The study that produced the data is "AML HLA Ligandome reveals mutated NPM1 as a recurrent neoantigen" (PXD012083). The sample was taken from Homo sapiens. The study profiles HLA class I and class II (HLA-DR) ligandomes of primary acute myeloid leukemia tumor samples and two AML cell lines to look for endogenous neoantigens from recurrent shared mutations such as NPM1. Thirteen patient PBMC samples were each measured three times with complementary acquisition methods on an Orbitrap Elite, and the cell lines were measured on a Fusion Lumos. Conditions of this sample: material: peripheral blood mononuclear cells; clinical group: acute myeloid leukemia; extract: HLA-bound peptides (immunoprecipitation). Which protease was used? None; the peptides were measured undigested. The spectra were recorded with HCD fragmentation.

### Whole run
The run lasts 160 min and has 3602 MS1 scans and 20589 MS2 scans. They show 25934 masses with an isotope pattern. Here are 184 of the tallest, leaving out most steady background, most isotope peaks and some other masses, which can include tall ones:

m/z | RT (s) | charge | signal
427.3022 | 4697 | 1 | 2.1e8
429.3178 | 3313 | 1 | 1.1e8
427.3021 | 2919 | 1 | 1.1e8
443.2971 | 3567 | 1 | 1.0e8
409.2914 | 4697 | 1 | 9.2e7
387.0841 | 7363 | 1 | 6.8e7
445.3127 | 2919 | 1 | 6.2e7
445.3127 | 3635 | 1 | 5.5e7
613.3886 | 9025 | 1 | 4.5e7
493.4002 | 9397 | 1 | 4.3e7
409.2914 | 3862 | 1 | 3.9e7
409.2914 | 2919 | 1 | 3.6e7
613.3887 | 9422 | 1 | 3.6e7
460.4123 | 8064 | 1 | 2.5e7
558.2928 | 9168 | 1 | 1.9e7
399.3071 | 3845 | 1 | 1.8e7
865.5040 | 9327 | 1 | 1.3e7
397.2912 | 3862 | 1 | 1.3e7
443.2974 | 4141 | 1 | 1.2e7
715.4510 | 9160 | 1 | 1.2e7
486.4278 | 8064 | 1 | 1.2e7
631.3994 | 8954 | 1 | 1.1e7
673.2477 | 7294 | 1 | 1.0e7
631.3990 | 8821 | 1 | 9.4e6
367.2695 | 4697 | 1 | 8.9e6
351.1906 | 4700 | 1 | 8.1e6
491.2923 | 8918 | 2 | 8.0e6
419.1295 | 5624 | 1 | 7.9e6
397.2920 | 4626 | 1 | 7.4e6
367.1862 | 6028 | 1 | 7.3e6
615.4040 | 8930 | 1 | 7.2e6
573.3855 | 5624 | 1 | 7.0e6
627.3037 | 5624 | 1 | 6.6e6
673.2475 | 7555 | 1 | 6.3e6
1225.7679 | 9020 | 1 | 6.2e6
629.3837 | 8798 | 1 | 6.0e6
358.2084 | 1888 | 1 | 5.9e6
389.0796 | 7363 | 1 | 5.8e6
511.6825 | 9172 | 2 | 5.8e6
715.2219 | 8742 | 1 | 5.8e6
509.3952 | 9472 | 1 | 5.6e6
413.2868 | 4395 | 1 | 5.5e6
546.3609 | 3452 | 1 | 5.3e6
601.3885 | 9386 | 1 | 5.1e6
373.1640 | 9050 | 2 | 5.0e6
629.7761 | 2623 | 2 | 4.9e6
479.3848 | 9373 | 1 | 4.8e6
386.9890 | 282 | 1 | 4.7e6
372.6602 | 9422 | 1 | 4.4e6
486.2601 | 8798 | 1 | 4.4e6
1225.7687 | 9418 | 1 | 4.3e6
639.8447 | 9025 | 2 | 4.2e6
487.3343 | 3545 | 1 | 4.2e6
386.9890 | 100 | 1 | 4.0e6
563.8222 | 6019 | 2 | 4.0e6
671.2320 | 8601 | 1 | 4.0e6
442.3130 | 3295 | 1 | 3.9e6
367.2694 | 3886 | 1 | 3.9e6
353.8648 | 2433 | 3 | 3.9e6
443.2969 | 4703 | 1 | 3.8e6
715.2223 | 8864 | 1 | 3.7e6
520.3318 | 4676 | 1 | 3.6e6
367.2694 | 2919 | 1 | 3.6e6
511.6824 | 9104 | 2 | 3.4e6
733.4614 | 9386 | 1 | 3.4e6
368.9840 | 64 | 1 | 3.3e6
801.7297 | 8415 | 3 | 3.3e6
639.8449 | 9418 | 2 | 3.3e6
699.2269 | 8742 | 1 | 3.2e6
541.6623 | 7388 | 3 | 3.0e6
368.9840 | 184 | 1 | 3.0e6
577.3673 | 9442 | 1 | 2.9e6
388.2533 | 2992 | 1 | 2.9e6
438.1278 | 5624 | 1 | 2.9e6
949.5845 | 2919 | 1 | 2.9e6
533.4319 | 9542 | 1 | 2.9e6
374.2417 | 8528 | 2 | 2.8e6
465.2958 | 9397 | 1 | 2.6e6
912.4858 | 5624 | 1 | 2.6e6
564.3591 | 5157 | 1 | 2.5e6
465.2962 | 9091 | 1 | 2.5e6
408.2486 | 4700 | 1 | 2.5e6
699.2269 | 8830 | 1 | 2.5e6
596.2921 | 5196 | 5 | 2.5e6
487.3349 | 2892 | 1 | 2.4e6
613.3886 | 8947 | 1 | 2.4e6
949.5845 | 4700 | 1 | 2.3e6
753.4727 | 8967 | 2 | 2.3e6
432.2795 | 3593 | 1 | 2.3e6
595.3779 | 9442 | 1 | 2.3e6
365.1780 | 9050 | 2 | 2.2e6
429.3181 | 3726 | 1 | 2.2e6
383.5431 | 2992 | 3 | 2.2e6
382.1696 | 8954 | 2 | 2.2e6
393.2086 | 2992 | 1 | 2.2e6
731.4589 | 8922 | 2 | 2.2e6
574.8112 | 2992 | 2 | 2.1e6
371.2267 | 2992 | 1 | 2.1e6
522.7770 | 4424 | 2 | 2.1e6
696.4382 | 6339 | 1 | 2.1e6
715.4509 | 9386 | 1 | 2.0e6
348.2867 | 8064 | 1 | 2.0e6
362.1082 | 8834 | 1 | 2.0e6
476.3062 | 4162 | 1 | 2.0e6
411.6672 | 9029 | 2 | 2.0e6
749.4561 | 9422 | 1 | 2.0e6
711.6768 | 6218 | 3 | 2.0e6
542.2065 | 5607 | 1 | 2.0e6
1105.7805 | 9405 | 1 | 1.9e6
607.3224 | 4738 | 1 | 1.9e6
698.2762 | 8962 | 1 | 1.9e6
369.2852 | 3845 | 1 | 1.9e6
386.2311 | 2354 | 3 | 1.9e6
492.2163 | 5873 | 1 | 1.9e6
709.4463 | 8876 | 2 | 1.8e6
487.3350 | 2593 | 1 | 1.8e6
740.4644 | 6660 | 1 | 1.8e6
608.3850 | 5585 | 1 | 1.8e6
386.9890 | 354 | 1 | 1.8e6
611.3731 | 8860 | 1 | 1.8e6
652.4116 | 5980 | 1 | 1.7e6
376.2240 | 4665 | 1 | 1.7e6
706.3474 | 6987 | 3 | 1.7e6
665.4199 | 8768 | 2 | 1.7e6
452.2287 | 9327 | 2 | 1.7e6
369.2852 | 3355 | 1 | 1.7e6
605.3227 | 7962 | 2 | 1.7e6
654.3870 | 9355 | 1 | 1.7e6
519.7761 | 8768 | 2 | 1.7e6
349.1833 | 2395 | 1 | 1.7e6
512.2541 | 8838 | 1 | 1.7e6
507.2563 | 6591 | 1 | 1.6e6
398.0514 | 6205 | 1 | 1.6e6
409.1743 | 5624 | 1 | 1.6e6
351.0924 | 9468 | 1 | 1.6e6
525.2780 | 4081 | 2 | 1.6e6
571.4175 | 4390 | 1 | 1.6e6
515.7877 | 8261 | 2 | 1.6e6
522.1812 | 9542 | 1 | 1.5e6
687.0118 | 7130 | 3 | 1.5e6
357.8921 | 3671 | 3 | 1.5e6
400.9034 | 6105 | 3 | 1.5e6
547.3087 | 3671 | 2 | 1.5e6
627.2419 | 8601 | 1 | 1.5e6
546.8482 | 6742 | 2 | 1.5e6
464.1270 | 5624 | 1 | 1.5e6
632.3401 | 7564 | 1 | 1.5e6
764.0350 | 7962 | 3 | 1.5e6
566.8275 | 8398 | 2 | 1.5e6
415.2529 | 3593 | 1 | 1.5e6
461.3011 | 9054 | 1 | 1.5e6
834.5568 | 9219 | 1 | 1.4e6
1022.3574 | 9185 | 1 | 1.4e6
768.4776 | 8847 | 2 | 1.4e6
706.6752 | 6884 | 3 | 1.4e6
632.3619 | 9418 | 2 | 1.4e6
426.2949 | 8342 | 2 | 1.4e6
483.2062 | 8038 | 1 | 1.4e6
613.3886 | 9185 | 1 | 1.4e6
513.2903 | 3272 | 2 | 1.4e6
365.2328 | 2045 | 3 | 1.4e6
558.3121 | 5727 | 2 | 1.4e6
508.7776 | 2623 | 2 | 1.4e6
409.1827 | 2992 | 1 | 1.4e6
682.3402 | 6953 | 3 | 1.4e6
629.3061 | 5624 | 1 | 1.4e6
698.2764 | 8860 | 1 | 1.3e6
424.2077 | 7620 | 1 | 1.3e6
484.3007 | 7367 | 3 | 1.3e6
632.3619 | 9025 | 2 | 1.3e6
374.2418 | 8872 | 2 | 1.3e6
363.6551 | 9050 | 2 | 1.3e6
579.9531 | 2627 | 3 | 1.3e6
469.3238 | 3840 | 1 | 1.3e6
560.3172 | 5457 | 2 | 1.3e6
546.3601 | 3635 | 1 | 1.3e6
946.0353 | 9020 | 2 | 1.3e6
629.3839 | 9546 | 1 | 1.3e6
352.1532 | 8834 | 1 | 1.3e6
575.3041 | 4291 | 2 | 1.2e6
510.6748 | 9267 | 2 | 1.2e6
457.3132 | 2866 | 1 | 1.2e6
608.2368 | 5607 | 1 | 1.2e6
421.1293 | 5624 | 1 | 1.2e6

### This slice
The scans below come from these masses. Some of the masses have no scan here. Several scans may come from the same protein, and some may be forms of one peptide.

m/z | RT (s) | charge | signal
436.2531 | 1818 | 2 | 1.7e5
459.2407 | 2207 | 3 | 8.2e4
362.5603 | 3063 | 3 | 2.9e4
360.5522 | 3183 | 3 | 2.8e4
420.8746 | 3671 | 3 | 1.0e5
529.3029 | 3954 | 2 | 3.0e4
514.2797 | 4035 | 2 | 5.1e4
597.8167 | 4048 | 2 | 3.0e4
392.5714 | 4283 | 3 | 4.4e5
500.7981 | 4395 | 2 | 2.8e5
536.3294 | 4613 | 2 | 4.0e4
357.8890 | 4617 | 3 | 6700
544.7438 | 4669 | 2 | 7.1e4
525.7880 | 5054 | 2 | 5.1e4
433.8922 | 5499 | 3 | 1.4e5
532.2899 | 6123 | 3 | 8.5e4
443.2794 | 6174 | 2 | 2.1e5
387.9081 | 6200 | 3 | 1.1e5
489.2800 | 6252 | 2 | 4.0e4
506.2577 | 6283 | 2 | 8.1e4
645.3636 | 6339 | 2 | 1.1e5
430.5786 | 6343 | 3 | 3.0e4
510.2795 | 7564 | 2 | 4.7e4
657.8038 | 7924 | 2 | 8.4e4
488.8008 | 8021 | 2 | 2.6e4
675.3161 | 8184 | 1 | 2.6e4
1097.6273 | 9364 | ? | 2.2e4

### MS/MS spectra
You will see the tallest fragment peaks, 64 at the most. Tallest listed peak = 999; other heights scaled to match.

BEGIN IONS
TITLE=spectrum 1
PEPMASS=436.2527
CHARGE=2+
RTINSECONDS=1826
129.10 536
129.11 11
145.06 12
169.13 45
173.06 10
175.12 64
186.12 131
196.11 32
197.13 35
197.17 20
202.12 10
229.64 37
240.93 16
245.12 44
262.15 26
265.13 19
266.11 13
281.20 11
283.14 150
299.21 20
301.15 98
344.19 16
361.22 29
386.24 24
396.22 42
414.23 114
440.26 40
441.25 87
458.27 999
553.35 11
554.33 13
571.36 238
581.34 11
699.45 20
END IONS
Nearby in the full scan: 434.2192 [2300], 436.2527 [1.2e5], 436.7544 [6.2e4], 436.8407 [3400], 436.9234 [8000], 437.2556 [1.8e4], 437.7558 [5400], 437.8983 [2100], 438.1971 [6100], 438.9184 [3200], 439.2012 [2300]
Ranking:
1. DGKIPVSR, 99%
From: HLA class II histocompatibility antigen, DM alpha chain (HLA-DMA, P28067)
Ion assignments: 175.12 = y1, 262.15 = y2, 361.22 = y3, 458.27 = y4, 229.64 = y4++, 571.36 = y5, 699.45 = y6, 173.06 = b2, 301.15 = b3, 414.23 = b4, 245.12 = y2-NH3, 344.19 = y3-NH3, 440.26 = y4-H2O, 441.25 = y4-NH3, 553.35 = y5-H2O, 554.33 = y5-NH3, 283.14 = b3-H2O, 396.22 = b4-H2O, 145.06 = a2, 386.24 = a4, 169.13 = int PV-CO, 186.12 = int GK, 197.13 = int PV, 299.21 = int GKI

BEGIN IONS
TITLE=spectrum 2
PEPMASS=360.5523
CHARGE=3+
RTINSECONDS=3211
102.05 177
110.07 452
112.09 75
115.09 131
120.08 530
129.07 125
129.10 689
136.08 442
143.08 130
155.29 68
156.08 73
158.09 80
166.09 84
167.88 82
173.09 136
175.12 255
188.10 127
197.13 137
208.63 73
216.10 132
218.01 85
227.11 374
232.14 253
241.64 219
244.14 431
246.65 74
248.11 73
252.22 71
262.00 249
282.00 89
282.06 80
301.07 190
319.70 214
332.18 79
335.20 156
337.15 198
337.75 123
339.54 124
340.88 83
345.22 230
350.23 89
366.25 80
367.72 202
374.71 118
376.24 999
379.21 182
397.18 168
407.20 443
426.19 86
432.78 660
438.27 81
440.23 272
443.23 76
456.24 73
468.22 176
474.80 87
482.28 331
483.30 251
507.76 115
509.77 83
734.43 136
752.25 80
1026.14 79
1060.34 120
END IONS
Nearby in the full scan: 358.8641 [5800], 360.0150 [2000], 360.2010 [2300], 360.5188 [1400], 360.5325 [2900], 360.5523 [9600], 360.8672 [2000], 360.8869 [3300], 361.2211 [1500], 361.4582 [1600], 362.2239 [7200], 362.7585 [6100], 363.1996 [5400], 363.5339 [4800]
Ranking:
1. NTILRHLGR, 99%
From: Glutathione S-transferase P (GSTP1, P09211)
Ion assignments: 175.12 = y1, 232.14 = y2, 345.22 = y3, 482.28 = y4, 241.64 = y4++, 319.70 = y5++, 376.24 = y6++, 432.78 = y7++, 483.30 = y8++, 216.10 = b2, 158.09 = y1-NH3, 367.72 = y6-NH3++, 188.10 = a2, 110.07 = imm(H), 112.09 = imm(R-NH3)

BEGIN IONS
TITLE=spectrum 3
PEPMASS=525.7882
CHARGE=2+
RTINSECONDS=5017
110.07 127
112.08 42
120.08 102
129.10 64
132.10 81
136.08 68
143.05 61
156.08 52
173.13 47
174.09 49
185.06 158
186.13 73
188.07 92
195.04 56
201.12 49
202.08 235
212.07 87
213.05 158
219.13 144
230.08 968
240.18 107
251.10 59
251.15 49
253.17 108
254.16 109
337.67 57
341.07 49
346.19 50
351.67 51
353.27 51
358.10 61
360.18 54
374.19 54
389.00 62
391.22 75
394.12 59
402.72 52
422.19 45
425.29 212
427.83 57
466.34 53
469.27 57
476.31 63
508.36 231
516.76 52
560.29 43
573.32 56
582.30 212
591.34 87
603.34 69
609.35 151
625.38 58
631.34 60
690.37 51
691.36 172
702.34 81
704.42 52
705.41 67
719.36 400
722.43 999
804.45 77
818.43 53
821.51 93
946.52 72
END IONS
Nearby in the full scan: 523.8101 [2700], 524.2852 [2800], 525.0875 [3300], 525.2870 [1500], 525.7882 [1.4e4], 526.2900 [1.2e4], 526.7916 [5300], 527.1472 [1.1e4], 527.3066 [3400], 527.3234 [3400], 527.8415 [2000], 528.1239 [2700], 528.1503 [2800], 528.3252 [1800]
Ranking:
1. DNVPRHLSL, 99%
From: Diacylglycerol kinase alpha (DGKA, P23743)
Ion assignments: 132.10 = y1, 219.13 = y2, 469.27 = y4, 625.38 = y5, 722.43 = y6, 821.51 = y7, 230.08 = b2, 582.30 = b5, 719.36 = b6, 360.18 = b6++, 201.12 = y2-H2O, 704.42 = y6-H2O, 705.41 = y6-NH3, 212.07 = b2-H2O, 213.05 = b2-NH3, 702.34 = b6-NH3, 351.67 = b6-NH3++, 202.08 = a2, 691.36 = a6, 251.15 = int HL, 254.16 = int PR, 391.22 = int PRH, 591.34 = int PRHLS, 110.07 = imm(H)

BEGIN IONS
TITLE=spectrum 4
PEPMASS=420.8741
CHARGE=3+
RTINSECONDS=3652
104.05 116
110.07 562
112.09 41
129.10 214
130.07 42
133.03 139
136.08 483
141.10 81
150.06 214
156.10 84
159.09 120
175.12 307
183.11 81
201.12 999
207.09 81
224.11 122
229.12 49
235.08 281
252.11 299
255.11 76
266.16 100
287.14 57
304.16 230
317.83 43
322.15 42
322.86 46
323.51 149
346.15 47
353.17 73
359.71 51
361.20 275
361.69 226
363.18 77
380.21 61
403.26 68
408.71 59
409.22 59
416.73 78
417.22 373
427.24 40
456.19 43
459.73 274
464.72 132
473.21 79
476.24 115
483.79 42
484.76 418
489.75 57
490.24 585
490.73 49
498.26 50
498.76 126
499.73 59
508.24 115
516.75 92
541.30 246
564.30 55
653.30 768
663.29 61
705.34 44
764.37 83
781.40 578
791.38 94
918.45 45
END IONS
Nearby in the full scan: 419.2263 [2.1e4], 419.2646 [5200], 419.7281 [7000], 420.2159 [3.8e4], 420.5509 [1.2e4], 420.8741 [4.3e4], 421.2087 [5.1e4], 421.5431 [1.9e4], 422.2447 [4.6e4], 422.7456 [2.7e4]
Ranking:
1. DLNHKYWER, 99%
From: Ubiquitin-like domain-containing CTD phosphatase 1 (UBLCP1, Q8WVY7)
Ion assignments: 175.12 = y1, 304.16 = y2, 490.24 = y3, 653.30 = y4, 781.40 = y5, 918.45 = y6, 459.73 = y6++, 516.75 = y7++, 229.12 = b2, 287.14 = y2-NH3, 473.21 = y3-NH3, 764.37 = y5-NH3, 508.24 = y7-NH3++, 201.12 = a2, 224.11 = int NH-CO, 252.11 = int NH, 266.16 = int HK, 380.21 = int NHK, 110.07 = imm(H), 112.09 = imm(R-NH3), 136.08 = imm(Y), 159.09 = imm(W)

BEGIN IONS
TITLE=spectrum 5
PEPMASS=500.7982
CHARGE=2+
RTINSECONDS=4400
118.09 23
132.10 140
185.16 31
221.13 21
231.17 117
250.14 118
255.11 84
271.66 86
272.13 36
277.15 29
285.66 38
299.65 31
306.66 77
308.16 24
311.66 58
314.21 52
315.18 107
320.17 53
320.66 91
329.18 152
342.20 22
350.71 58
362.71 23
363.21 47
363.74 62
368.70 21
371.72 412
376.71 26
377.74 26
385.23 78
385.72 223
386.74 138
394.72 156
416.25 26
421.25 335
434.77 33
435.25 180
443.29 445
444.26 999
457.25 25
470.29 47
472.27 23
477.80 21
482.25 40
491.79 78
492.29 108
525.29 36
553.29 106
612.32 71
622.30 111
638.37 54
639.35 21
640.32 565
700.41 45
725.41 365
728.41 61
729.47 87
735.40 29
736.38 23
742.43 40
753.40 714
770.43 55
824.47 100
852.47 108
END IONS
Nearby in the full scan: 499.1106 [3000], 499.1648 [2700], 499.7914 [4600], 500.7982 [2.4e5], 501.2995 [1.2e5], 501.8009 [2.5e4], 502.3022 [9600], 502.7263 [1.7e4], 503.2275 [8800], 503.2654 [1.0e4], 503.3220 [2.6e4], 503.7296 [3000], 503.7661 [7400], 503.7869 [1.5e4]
Ranking:
1. DRARASLVL, 99%
From: Tapasin-related protein (TAPBPL, Q9BX59)
Ion assignments: 132.10 = y1, 231.17 = y2, 729.47 = y7, 443.29 = y8++, 272.13 = b2, 250.14 = b4++, 285.66 = b5++, 329.18 = b6++, 770.43 = b7, 385.72 = b7++, 435.25 = b8++, 434.77 = y8-NH3++, 255.11 = b2-NH3, 482.25 = b4-NH3, 553.29 = b5-NH3, 277.15 = b5-NH3++, 640.32 = b6-NH3, 320.17 = b6-H2O++, 320.66 = b6-NH3++, 753.40 = b7-NH3, 376.71 = b7-H2O++, 852.47 = b8-NH3, 315.18 = a3, 742.43 = a7, 491.79 = precursor-H2O++, 492.29 = precursor-NH3++

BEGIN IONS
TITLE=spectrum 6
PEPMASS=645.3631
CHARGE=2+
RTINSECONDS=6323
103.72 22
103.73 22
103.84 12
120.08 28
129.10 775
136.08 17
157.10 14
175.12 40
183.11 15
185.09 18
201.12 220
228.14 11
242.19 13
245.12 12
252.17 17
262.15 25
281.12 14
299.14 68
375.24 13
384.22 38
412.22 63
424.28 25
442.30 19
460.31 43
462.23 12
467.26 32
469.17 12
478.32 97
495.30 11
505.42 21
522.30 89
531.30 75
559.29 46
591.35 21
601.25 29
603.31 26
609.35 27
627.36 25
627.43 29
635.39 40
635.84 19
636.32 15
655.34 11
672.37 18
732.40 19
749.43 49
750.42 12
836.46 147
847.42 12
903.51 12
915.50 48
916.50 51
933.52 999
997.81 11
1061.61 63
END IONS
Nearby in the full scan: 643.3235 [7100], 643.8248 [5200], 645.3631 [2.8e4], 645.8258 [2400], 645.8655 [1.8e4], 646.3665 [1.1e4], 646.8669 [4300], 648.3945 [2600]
Ranking:
1. DIKPSNIFISR, 99%
From: Wee1-like protein kinase (WEE1, P30291)
Ion assignments: 175.12 = y1, 262.15 = y2, 375.24 = y3, 522.30 = y4, 635.39 = y5, 749.43 = y6, 836.46 = y7, 933.52 = y8, 467.26 = y8++, 1061.61 = y9, 531.30 = y9++, 655.34 = b6, 915.50 = b8, 245.12 = y2-NH3, 732.40 = y6-NH3, 916.50 = y8-NH3, 750.42 = b7-H2O, 201.12 = a2, 157.10 = int PS-CO, 185.09 = int PS, 228.14 = int NI, 242.19 = int IK, 281.12 = int PSN-H2O, 299.14 = int PSN, 412.22 = int PSNI, 462.23 = int SNIF, 559.29 = int PSNIF, 672.37 = int PSNIFI, 120.08 = imm(F)

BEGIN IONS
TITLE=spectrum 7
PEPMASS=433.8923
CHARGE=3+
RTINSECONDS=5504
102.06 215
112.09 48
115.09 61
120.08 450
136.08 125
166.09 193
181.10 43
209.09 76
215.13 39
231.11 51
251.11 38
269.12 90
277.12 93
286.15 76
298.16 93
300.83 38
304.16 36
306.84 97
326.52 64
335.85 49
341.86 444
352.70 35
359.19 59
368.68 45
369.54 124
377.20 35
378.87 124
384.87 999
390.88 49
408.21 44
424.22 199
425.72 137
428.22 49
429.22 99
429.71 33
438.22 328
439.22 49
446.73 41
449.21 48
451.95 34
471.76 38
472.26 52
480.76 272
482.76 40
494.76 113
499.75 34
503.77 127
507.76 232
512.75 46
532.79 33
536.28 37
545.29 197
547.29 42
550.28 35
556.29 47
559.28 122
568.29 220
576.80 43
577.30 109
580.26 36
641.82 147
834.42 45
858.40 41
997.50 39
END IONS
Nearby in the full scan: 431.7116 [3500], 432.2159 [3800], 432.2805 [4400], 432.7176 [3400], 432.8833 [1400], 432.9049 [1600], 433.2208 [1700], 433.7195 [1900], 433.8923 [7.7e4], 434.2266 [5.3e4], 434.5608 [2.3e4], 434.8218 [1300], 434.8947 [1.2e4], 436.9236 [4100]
Ranking:
1. ERYMRRLEF, 99%
From: Rho family-interacting cell polarization regulator 2 (RIPOR2, Q9Y4F9)
Ion assignments: 166.09 = y1, 507.76 = y7++, 390.88 = y8+++, 286.15 = b2, 449.21 = b3, 580.26 = b4, 368.68 = b5++, 446.73 = b6++, 277.12 = y2-H2O, 547.29 = y4-NH3, 834.42 = y6-NH3, 997.50 = y7-NH3, 576.80 = y8-H2O++, 577.30 = y8-NH3++, 269.12 = b2-NH3, 438.22 = b6-NH3++, 494.76 = b7-NH3++, 559.28 = b8-NH3++, 102.06 = a1, 428.22 = precursor-NH3+++, 112.09 = imm(R-NH3), 120.08 = imm(F), 136.08 = imm(Y)

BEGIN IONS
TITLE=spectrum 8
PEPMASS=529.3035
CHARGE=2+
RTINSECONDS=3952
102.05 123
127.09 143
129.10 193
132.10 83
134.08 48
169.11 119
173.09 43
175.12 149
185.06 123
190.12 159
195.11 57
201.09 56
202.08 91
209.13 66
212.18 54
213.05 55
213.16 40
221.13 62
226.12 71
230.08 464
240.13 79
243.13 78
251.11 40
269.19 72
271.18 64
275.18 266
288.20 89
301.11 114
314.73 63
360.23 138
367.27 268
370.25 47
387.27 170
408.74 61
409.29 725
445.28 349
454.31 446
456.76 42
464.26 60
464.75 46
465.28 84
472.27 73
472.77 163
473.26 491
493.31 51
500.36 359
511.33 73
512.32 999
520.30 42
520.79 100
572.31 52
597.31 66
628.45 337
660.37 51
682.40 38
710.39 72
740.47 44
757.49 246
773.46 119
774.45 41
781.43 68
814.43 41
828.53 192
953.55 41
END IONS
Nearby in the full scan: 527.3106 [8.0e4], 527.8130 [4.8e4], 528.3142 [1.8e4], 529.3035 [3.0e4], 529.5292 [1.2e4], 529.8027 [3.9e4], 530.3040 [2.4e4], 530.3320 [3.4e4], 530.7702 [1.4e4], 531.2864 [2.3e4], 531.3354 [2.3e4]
Ranking:
1. DNAEKLVLR, 99%
From: DNA-directed RNA polymerase II subunit RPB1 (POLR2A, P24928)
Ion assignments: 175.12 = y1, 288.20 = y2, 387.27 = y3, 500.36 = y4, 628.45 = y5, 314.73 = y5++, 757.49 = y6, 828.53 = y7, 230.08 = b2, 301.11 = b3, 271.18 = y2-NH3, 370.25 = y3-NH3, 740.47 = y6-NH3, 213.05 = b2-NH3, 202.08 = a2, 520.30 = precursor-H2O++, 520.79 = precursor-NH3++, 102.05 = imm(E)

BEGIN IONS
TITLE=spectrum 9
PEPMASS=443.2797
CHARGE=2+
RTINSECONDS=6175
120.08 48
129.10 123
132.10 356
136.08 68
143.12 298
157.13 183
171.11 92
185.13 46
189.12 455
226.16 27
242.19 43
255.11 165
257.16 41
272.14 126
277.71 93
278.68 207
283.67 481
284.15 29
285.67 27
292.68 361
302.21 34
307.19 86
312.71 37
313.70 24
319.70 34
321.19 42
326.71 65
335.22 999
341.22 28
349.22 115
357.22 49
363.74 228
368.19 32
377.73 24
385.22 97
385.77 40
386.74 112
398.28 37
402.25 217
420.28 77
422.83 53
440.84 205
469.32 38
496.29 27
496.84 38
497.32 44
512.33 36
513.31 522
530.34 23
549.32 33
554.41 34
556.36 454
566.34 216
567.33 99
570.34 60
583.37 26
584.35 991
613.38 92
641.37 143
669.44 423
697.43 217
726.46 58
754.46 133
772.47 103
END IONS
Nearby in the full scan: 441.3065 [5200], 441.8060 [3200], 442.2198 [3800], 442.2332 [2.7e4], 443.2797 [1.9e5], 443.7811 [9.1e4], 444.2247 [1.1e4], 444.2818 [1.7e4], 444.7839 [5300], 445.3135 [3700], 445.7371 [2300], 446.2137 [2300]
Ranking:
1. DRLKAIGL, 90%
From: Ribonuclease P protein subunit p38 (RPP38, P78345)
Ion assignments: 132.10 = y1, 189.12 = y2, 302.21 = y3, 385.77 = y7++, 272.14 = b2, 385.22 = b3, 513.31 = b4, 257.16 = b4++, 584.35 = b5, 292.68 = b5++, 697.43 = b6, 349.22 = b6++, 754.46 = b7, 377.73 = b7++, 171.11 = y2-H2O, 255.11 = b2-NH3, 368.19 = b3-NH3, 496.29 = b4-NH3, 566.34 = b5-H2O, 567.33 = b5-NH3, 283.67 = b5-H2O++, 357.22 = a3, 556.36 = a5, 669.44 = a6, 726.46 = a7, 157.13 = int AI-CO, 185.13 = int AI, 242.19 = int LK, 469.32 = int RLKA

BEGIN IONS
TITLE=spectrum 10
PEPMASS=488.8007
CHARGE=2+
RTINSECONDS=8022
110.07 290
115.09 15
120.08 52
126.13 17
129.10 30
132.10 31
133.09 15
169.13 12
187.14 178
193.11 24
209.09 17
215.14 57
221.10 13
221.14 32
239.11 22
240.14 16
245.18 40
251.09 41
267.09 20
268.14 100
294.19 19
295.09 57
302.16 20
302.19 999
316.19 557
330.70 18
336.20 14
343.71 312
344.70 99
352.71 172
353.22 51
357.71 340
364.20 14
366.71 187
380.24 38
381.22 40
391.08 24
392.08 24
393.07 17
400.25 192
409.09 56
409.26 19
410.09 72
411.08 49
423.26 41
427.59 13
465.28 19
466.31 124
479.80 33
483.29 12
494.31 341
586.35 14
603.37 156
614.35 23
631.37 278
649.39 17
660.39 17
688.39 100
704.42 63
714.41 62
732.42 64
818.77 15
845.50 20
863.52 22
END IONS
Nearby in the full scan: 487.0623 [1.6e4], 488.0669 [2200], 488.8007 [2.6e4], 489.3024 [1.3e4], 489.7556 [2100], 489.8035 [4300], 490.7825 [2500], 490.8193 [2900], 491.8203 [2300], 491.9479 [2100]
Ranking:
1. [Gln->pyro-Glu]-QRILHTLL, 99%
From: Nuclear pore complex protein Nup93 (NUP93, Q8N1F7)
Ion assignments: 132.10 = y1, 245.18 = y2, 483.29 = y4, 268.14 = b2, 381.22 = b3, 494.31 = b4, 631.37 = b5, 316.19 = b5++, 732.42 = b6, 366.71 = b6++, 845.50 = b7, 423.26 = b7++, 465.28 = y4-H2O, 364.20 = b3-NH3, 614.35 = b5-NH3, 714.41 = b6-H2O, 357.71 = b6-H2O++, 240.14 = a2, 466.31 = a4, 603.37 = a5, 704.42 = a6, 479.80 = precursor-H2O++, 187.14 = int TL-CO, 215.14 = int TL, 221.10 = int HT-H2O, 239.11 = int HT, 110.07 = imm(H)

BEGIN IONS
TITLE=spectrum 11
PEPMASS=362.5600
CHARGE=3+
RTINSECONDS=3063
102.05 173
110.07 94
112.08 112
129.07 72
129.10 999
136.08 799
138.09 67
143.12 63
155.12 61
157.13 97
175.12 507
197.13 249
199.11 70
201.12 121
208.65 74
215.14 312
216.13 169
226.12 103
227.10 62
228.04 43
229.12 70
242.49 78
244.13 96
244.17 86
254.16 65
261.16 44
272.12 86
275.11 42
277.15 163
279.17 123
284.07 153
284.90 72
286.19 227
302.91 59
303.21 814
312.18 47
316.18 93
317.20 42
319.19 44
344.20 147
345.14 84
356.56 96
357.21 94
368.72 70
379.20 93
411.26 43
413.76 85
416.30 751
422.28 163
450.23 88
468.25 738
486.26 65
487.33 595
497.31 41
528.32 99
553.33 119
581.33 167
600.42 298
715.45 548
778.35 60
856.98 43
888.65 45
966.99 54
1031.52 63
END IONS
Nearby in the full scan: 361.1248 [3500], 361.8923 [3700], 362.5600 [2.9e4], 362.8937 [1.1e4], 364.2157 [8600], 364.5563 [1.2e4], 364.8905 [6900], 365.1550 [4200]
Ranking:
1. EIKDLAIKR, 99%
From: E3 ubiquitin-protein ligase HECTD1 (HECTD1, Q9ULT8)
Ion assignments: 175.12 = y1, 303.21 = y2, 416.30 = y3, 208.65 = y3++, 487.33 = y4, 244.17 = y4++, 600.42 = y5, 715.45 = y6, 422.28 = y7++, 486.26 = b4, 286.19 = y2-NH3, 413.76 = y7-NH3++, 468.25 = b4-H2O, 581.33 = b5-H2O, 102.05 = a1, 215.14 = a2, 356.56 = precursor-H2O+++, 201.12 = int DL-CO, 216.13 = int KD-CO, 229.12 = int DL, 244.13 = int KD, 357.21 = int IKD

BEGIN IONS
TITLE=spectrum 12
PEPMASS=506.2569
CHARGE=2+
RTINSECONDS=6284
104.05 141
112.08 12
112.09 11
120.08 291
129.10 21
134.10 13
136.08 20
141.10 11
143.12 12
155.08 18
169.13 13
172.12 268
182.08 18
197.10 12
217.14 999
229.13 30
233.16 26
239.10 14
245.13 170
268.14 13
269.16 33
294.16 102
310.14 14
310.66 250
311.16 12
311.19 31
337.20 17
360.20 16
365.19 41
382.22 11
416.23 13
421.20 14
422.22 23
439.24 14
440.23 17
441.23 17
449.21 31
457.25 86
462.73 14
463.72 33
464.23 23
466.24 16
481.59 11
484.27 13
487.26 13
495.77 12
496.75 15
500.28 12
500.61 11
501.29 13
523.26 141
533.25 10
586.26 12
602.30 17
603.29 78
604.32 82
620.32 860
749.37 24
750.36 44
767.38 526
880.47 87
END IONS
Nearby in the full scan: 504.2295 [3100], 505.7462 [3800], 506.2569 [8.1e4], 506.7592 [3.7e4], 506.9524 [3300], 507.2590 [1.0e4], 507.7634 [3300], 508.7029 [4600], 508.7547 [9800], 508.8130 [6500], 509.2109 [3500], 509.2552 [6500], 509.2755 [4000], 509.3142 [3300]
Ranking:
1. MIFPGRAGY, 99%
From: Zinc finger protein 646 (ZNF646, O15015)
Ion assignments: 182.08 = y1, 239.10 = y2, 310.14 = y3, 466.24 = y4, 523.26 = y5, 620.32 = y6, 310.66 = y6++, 767.38 = y7, 880.47 = y8, 245.13 = b2, 449.21 = y4-NH3, 603.29 = y6-NH3, 750.36 = y7-NH3, 217.14 = a2, 155.08 = int PG, 382.22 = int PGRA, 439.24 = int PGRAG, 104.05 = imm(M), 112.09 = imm(R-NH3), 120.08 = imm(F), 136.08 = imm(Y)

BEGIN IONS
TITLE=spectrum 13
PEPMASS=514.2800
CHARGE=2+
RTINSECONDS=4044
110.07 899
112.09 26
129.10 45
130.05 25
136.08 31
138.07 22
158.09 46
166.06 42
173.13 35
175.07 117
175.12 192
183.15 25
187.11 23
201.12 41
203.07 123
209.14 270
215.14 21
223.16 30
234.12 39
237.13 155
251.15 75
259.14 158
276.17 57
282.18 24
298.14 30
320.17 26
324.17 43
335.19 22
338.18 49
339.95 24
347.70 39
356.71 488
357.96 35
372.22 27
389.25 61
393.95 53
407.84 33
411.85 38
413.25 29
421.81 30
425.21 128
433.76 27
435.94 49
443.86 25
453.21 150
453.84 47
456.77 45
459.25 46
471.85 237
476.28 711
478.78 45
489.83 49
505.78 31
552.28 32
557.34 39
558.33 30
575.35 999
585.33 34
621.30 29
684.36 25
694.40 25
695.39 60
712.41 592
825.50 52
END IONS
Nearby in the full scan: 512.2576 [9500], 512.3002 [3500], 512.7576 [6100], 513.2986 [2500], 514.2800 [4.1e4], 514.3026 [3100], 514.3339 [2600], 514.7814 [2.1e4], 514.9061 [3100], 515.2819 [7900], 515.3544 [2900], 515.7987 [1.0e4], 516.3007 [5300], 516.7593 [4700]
Ranking:
1. DSLHVSITR, 99%
From: Disrupted in schizophrenia 1 protein (DISC1, Q9NRI5)
Ion assignments: 175.12 = y1, 276.17 = y2, 389.25 = y3, 476.28 = y4, 575.35 = y5, 712.41 = y6, 356.71 = y6++, 825.50 = y7, 413.25 = y7++, 456.77 = y8++, 203.07 = b2, 453.21 = b4, 552.28 = b5, 158.09 = y1-NH3, 259.14 = y2-NH3, 372.22 = y3-NH3, 459.25 = y4-NH3, 557.34 = y5-H2O, 558.33 = y5-NH3, 694.40 = y6-H2O, 347.70 = y6-H2O++, 298.14 = b3-H2O, 621.30 = b6-H2O, 175.07 = a2, 425.21 = a4, 173.13 = int SL-CO, 187.11 = int VS, 201.12 = int SL, 209.14 = int HV-CO, 215.14 = int IT, 223.16 = int LH-CO, 237.13 = int HV, 251.15 = int LH, 320.17 = int SLH-H2O, 324.17 = int HVS, 338.18 = int SLH, 110.07 = imm(H), 112.09 = imm(R-NH3)

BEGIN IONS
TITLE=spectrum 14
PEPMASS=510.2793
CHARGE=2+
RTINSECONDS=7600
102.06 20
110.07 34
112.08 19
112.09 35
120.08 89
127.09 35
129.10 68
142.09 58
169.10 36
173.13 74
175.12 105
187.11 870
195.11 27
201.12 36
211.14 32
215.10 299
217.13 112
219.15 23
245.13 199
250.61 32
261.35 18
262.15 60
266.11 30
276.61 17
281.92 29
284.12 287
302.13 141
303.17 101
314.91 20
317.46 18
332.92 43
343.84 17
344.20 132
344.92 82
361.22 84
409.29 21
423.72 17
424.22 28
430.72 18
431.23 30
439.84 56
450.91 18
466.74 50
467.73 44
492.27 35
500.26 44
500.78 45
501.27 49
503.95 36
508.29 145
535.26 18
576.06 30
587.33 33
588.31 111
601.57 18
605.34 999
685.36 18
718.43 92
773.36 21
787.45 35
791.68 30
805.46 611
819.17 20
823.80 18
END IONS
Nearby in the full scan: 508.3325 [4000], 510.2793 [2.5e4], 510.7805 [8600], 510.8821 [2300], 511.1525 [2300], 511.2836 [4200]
Ranking:
1. DVSLPFVSR, 99%
From: Mediator of DNA damage checkpoint protein 1 (MDC1, Q14676)
Ion assignments: 175.12 = y1, 262.15 = y2, 361.22 = y3, 508.29 = y4, 605.34 = y5, 303.17 = y5++, 718.43 = y6, 805.46 = y7, 215.10 = b2, 302.13 = b3, 245.13 = y2-NH3, 344.20 = y3-NH3, 587.33 = y5-H2O, 588.31 = y5-NH3, 787.45 = y7-H2O, 284.12 = b3-H2O, 187.11 = a2, 501.27 = precursor-H2O++, 173.13 = int SL-CO, 201.12 = int SL, 211.14 = int LP, 112.09 = imm(R-NH3), 120.08 = imm(F)

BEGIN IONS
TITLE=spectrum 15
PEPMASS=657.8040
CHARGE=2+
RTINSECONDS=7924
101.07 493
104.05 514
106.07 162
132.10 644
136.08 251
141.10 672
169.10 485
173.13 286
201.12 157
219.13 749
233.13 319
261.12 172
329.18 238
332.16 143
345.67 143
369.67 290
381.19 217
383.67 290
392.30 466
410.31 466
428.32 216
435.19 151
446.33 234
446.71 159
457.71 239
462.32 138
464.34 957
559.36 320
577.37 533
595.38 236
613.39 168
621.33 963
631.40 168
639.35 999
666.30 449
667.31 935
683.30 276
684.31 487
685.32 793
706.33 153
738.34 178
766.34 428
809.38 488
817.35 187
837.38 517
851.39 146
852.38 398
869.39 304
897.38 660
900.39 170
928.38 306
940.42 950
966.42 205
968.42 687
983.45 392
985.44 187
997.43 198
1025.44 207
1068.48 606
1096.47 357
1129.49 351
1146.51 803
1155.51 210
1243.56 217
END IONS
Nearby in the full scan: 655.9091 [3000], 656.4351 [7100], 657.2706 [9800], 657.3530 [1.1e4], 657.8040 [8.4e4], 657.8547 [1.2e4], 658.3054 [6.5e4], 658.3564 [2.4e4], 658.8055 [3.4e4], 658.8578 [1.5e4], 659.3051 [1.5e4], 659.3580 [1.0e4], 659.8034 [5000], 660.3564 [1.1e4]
Ranking:
1. APYMRSMMQSL, 99%
From: Ubiquilin-1 (UBQLN1, Q9UMX0) (or a close relative)
Ion assignments: 132.10 = y1, 219.13 = y2, 983.45 = y8, 1146.51 = y9, 1243.56 = y10, 169.10 = b2, 332.16 = b3, 706.33 = b6, 837.38 = b7, 968.42 = b8, 1096.47 = b9, 201.12 = y2-H2O, 329.18 = y3-H2O, 966.42 = y8-NH3, 1129.49 = y9-NH3, 141.10 = a2, 809.38 = a7, 940.42 = a8, 1068.48 = a9, 766.34 = int PYMRSM, 101.07 = imm(Q), 104.05 = imm(M), 136.08 = imm(Y)

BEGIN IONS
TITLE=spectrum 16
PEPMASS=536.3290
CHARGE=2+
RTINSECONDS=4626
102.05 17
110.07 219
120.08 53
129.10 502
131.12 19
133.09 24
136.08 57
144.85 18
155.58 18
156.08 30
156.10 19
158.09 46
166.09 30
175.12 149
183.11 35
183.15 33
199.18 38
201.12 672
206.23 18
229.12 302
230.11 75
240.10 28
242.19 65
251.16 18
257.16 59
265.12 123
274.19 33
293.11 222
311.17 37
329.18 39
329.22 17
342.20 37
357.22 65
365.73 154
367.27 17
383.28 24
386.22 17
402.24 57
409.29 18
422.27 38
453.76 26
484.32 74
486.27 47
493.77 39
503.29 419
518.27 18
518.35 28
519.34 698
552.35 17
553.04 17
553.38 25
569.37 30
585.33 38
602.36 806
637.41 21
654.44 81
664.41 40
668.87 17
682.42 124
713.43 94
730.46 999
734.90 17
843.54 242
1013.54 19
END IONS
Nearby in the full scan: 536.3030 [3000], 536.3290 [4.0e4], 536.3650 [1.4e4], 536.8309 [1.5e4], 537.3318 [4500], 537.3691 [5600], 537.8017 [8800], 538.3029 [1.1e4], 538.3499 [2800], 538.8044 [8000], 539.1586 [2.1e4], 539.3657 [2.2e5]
Ranking:
1. DLIKVTQVR, 99%
From: Protein THEMIS2 (THEMIS2, Q5TEJ8)
Ion assignments: 175.12 = y1, 274.19 = y2, 402.24 = y3, 503.29 = y4, 602.36 = y5, 730.46 = y6, 365.73 = y6++, 843.54 = y7, 422.27 = y7++, 229.12 = b2, 342.20 = b3, 569.37 = b5, 158.09 = y1-NH3, 257.16 = y2-NH3, 486.27 = y4-NH3, 585.33 = y5-NH3, 713.43 = y6-NH3, 357.22 = y6-NH3++, 201.12 = a2, 230.11 = int TQ, 242.19 = int IK, 311.17 = int VTQ-H2O, 329.18 = int VTQ, 329.22 = int KVT

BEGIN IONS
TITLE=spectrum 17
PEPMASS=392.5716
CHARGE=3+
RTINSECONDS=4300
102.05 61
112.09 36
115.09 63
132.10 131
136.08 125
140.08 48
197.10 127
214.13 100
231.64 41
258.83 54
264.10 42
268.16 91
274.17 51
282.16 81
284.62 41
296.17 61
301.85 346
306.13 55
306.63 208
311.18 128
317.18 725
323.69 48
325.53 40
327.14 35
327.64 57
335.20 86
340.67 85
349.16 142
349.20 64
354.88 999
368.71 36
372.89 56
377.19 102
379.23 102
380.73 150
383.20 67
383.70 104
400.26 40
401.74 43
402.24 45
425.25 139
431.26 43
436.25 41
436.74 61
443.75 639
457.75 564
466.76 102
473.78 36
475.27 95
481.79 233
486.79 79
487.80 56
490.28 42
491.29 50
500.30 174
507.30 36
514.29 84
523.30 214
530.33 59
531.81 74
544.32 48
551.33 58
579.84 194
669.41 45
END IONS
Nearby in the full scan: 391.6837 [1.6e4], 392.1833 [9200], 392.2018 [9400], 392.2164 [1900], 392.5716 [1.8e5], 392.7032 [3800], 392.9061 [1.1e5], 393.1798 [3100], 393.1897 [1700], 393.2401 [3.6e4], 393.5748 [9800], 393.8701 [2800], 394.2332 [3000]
Ranking:
1. GRYLRRELL, 99%
From: Inositol hexakisphosphate kinase 2 (IP6K2, Q9UHH9)
Ion assignments: 132.10 = y1, 530.33 = y4, 400.26 = y6++, 481.79 = y7++, 214.13 = b2, 377.19 = b3, 490.28 = b4, 323.69 = b5++, 401.74 = b6++, 669.41 = y5-NH3, 551.33 = y8-NH3++, 197.10 = b2-NH3, 457.75 = b7-NH3++, 514.29 = b8-NH3++, 349.20 = a3, 102.05 = imm(E), 112.09 = imm(R-NH3), 136.08 = imm(Y)

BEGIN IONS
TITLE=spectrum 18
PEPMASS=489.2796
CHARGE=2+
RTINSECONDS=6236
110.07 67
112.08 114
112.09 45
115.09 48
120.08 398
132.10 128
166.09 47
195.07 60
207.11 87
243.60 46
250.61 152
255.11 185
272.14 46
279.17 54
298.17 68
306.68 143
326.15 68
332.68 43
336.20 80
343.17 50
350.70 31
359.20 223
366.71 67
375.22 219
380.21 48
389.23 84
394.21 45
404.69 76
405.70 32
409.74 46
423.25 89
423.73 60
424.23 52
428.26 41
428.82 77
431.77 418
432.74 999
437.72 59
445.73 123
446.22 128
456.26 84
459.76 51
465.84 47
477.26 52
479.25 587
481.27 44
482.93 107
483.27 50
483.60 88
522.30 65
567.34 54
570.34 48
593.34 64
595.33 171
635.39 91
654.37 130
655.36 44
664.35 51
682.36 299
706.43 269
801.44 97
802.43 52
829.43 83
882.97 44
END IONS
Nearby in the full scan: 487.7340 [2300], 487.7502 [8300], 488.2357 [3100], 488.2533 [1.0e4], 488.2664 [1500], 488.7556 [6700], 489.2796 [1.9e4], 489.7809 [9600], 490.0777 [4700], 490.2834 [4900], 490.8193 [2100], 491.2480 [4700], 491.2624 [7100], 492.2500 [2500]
Ranking:
1. DRALRSFL, 99%
From: PH and SEC7 domain-containing protein 4 (PSD4, Q8NDX1)
Ion assignments: 132.10 = y1, 279.17 = y2, 522.30 = y4, 635.39 = y5, 706.43 = y6, 431.77 = y7++, 272.14 = b2, 343.17 = b3, 456.26 = b4, 306.68 = b5++, 423.73 = b7++, 423.25 = y7-NH3++, 255.11 = b2-NH3, 326.15 = b3-NH3, 595.33 = b5-NH3, 298.17 = b5-NH3++, 682.36 = b6-NH3, 829.43 = b7-NH3, 428.26 = a4, 112.09 = imm(R-NH3), 120.08 = imm(F)

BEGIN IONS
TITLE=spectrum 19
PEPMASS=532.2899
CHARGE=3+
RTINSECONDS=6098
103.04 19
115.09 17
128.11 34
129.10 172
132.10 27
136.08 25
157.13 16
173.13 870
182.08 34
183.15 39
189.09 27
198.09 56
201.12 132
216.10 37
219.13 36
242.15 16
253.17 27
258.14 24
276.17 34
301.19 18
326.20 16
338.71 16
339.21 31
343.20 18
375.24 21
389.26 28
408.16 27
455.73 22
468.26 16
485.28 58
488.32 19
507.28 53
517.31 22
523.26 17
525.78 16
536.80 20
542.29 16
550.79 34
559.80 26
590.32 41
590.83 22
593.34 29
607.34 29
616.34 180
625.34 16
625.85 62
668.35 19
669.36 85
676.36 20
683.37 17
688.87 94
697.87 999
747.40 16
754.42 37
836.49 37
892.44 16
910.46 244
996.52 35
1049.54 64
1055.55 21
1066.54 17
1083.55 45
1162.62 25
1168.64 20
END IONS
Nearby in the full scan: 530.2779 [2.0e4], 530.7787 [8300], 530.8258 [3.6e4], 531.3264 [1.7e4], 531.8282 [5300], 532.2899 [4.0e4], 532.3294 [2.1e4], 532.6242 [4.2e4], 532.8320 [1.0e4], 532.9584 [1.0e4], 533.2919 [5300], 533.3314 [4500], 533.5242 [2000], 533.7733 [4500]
Ranking: unknown

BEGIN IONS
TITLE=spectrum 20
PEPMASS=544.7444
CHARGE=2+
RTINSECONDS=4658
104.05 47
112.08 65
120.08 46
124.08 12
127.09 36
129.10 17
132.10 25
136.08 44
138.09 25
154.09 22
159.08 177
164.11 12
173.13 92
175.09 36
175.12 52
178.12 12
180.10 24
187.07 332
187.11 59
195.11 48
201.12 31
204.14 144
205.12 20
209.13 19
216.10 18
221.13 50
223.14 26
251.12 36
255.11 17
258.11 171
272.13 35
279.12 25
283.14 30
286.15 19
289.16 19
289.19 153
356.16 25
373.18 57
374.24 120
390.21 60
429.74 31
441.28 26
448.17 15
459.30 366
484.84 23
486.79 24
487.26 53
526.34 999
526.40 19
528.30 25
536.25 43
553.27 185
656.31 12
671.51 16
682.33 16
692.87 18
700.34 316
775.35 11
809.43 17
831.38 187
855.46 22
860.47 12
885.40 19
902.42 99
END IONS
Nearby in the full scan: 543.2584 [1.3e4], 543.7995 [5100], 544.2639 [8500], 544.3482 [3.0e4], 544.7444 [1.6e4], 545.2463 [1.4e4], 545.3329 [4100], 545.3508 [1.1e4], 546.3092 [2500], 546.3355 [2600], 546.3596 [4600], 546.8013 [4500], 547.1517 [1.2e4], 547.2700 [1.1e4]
Ranking:
1. DAAMFYTNR, 99%
From: Adenylyl cyclase-associated protein 1 (CAP1, Q01518)
Ion assignments: 175.12 = y1, 289.16 = y2, 390.21 = y3, 553.27 = y4, 700.34 = y5, 831.38 = y6, 902.42 = y7, 187.07 = b2, 258.11 = b3, 272.13 = y2-NH3, 373.18 = y3-NH3, 536.25 = y4-NH3, 682.33 = y5-H2O, 885.40 = y7-NH3, 159.08 = a2, 104.05 = imm(M), 120.08 = imm(F), 136.08 = imm(Y)

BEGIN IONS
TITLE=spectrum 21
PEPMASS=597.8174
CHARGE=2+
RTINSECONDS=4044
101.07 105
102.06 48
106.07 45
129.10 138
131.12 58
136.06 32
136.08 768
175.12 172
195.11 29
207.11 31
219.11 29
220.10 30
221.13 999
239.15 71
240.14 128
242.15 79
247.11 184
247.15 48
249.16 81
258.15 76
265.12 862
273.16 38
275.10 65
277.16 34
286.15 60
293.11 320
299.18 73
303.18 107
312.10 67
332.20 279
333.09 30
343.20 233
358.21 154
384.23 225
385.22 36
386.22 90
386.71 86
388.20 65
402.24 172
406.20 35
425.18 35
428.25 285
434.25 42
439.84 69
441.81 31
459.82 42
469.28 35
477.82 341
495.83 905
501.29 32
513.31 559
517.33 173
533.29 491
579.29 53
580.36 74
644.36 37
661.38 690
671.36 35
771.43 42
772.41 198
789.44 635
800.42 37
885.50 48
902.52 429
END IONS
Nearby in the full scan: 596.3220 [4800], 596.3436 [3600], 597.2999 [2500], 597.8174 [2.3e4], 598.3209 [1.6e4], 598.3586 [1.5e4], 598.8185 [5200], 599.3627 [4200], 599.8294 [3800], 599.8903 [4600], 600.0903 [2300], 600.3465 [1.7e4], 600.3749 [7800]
Ranking:
1. EYLQKMVQR, 99%
From: Structural maintenance of chromosomes protein 5 (SMC5, Q8IY18)
Ion assignments: 175.12 = y1, 303.18 = y2, 402.24 = y3, 533.29 = y4, 661.38 = y5, 789.44 = y6, 902.52 = y7, 293.11 = b2, 406.20 = b3, 286.15 = y2-NH3, 385.22 = y3-NH3, 644.36 = y5-NH3, 772.41 = y6-NH3, 386.71 = y6-NH3++, 885.50 = y7-NH3, 275.10 = b2-H2O, 388.20 = b6-H2O++, 102.06 = a1, 265.12 = a2, 242.15 = int LQ, 249.16 = int YL-CO, 277.16 = int YL, 101.07 = imm(Q), 136.08 = imm(Y)

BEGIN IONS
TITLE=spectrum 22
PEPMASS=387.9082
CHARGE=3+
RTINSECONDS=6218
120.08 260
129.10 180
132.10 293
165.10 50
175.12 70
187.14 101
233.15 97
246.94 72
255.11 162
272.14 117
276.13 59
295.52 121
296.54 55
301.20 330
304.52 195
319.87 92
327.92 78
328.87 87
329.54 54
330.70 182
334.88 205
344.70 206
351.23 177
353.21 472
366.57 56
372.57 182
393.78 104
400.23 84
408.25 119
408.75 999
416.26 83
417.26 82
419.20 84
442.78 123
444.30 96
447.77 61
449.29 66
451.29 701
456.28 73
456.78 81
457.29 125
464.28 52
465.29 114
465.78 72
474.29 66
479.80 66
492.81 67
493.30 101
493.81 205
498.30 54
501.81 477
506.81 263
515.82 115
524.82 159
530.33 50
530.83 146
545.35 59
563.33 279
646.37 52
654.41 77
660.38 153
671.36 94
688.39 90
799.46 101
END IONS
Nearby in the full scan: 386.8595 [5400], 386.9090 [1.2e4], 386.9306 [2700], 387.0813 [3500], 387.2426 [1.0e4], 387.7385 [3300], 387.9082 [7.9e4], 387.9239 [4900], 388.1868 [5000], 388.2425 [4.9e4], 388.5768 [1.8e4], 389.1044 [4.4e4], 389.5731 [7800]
Ranking:
1. DRFLRKITI, 99%
From: C-1-tetrahydrofolate synthase, cytoplasmic (MTHFD1, P11586) (or a close relative)
Ion assignments: 132.10 = y1, 233.15 = y2, 272.14 = b2, 419.20 = b3, 688.39 = b5, 344.70 = b5++, 408.75 = b6++, 465.29 = b7++, 515.82 = b8++, 255.11 = b2-NH3, 671.36 = b5-NH3, 799.46 = b6-NH3, 400.23 = b6-NH3++, 456.28 = b7-H2O++, 506.81 = b8-H2O++, 417.26 = int RFL, 545.35 = int FLRK, 120.08 = imm(F), 456.78 = b7-H2O++ 13C

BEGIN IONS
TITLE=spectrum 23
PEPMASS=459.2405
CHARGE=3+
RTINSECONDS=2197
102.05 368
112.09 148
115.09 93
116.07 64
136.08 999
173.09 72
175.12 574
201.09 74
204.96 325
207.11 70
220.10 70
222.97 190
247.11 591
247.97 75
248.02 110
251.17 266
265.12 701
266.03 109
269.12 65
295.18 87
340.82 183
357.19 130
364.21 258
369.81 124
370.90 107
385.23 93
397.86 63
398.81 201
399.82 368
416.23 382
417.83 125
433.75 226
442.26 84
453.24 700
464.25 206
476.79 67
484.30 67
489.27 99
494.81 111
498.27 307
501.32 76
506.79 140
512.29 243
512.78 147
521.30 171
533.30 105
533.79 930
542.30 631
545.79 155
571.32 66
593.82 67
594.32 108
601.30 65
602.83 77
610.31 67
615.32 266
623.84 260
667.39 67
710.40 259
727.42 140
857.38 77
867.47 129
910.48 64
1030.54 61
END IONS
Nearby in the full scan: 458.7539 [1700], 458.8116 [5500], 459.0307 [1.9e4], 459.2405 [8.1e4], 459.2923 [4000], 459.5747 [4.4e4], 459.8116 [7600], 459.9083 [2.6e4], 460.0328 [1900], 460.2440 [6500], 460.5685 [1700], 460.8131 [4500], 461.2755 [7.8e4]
Ranking:
1. EYAERPEVARR, 99%
From: Rho guanine nucleotide exchange factor 18 (ARHGEF18, Q6ZSZ5)
Ion assignments: 175.12 = y1, 501.32 = y4, 251.17 = y4++, 727.42 = y6, 364.21 = y6++, 506.79 = y8++, 542.30 = y9++, 623.84 = y10++, 416.23 = y10+++, 601.30 = b10++, 385.23 = y3-NH3, 484.30 = y4-NH3, 710.40 = y6-NH3, 433.75 = y7-NH3++, 498.27 = y8-NH3++, 533.30 = y9-H2O++, 533.79 = y9-NH3++, 615.32 = y10-NH3++, 857.38 = b7-H2O, 102.05 = a1, 265.12 = a2, 453.24 = precursor-H2O+++, 173.09 = int AE-CO, 201.09 = int AE, 357.19 = int AER, 112.09 = imm(R-NH3), 136.08 = imm(Y)

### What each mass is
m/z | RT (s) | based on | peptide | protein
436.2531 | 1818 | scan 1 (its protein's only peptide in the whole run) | DGKIPVSR | HLA-DMA (rests on one peptide)
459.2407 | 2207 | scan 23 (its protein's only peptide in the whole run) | EYAERPEVARR | ARHGEF18 (rests on one peptide)
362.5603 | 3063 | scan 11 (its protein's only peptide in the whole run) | EIKDLAIKR | HECTD1 (rests on one peptide)
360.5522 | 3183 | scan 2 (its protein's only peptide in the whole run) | NTILRHLGR | GSTP1 (rests on one peptide)
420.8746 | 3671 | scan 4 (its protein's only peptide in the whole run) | DLNHKYWER | UBLCP1 (rests on one peptide)
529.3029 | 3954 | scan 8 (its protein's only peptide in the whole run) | DNAEKLVLR | POLR2A (rests on one peptide)
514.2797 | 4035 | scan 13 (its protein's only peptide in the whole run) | DSLHVSITR | DISC1 (rests on one peptide)
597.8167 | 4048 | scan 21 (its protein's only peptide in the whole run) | EYLQKMVQR | SMC5 (rests on one peptide)
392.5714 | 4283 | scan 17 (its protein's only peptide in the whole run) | GRYLRRELL | IP6K2 (rests on one peptide)
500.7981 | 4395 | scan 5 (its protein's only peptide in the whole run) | DRARASLVL | TAPBPL (rests on one peptide)
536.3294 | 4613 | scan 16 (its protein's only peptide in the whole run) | DLIKVTQVR | THEMIS2 (rests on one peptide)
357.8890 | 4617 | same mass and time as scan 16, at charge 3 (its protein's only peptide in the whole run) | DLIKVTQVR | THEMIS2 (rests on one peptide)
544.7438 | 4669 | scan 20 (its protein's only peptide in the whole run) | DAAMFYTNR | CAP1 (rests on one peptide)
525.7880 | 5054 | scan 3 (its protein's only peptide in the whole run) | DNVPRHLSL | DGKA (rests on one peptide)
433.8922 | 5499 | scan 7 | ERYMRRLEF | RIPOR2
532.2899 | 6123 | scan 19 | not assigned | -
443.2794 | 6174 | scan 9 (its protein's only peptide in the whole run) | DRLKAIGL | RPP38 (rests on one peptide)
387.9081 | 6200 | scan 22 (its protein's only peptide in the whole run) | DRFLRKITI | MTHFD1 (or a close relative) (rests on one peptide)
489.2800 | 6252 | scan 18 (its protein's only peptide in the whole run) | DRALRSFL | PSD4 (rests on one peptide)
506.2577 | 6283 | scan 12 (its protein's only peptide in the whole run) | MIFPGRAGY | ZNF646 (rests on one peptide)
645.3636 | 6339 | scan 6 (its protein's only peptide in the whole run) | DIKPSNIFISR | WEE1 (rests on one peptide)
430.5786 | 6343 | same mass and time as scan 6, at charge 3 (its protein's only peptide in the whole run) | DIKPSNIFISR | WEE1 (rests on one peptide)
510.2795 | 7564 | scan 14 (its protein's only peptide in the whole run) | DVSLPFVSR | MDC1 (rests on one peptide)
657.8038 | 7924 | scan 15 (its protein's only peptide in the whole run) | APYMRSMMQSL | UBQLN1 (or a close relative) (rests on one peptide)
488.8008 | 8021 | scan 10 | [Gln->pyro-Glu]-QRILHTLL | NUP93
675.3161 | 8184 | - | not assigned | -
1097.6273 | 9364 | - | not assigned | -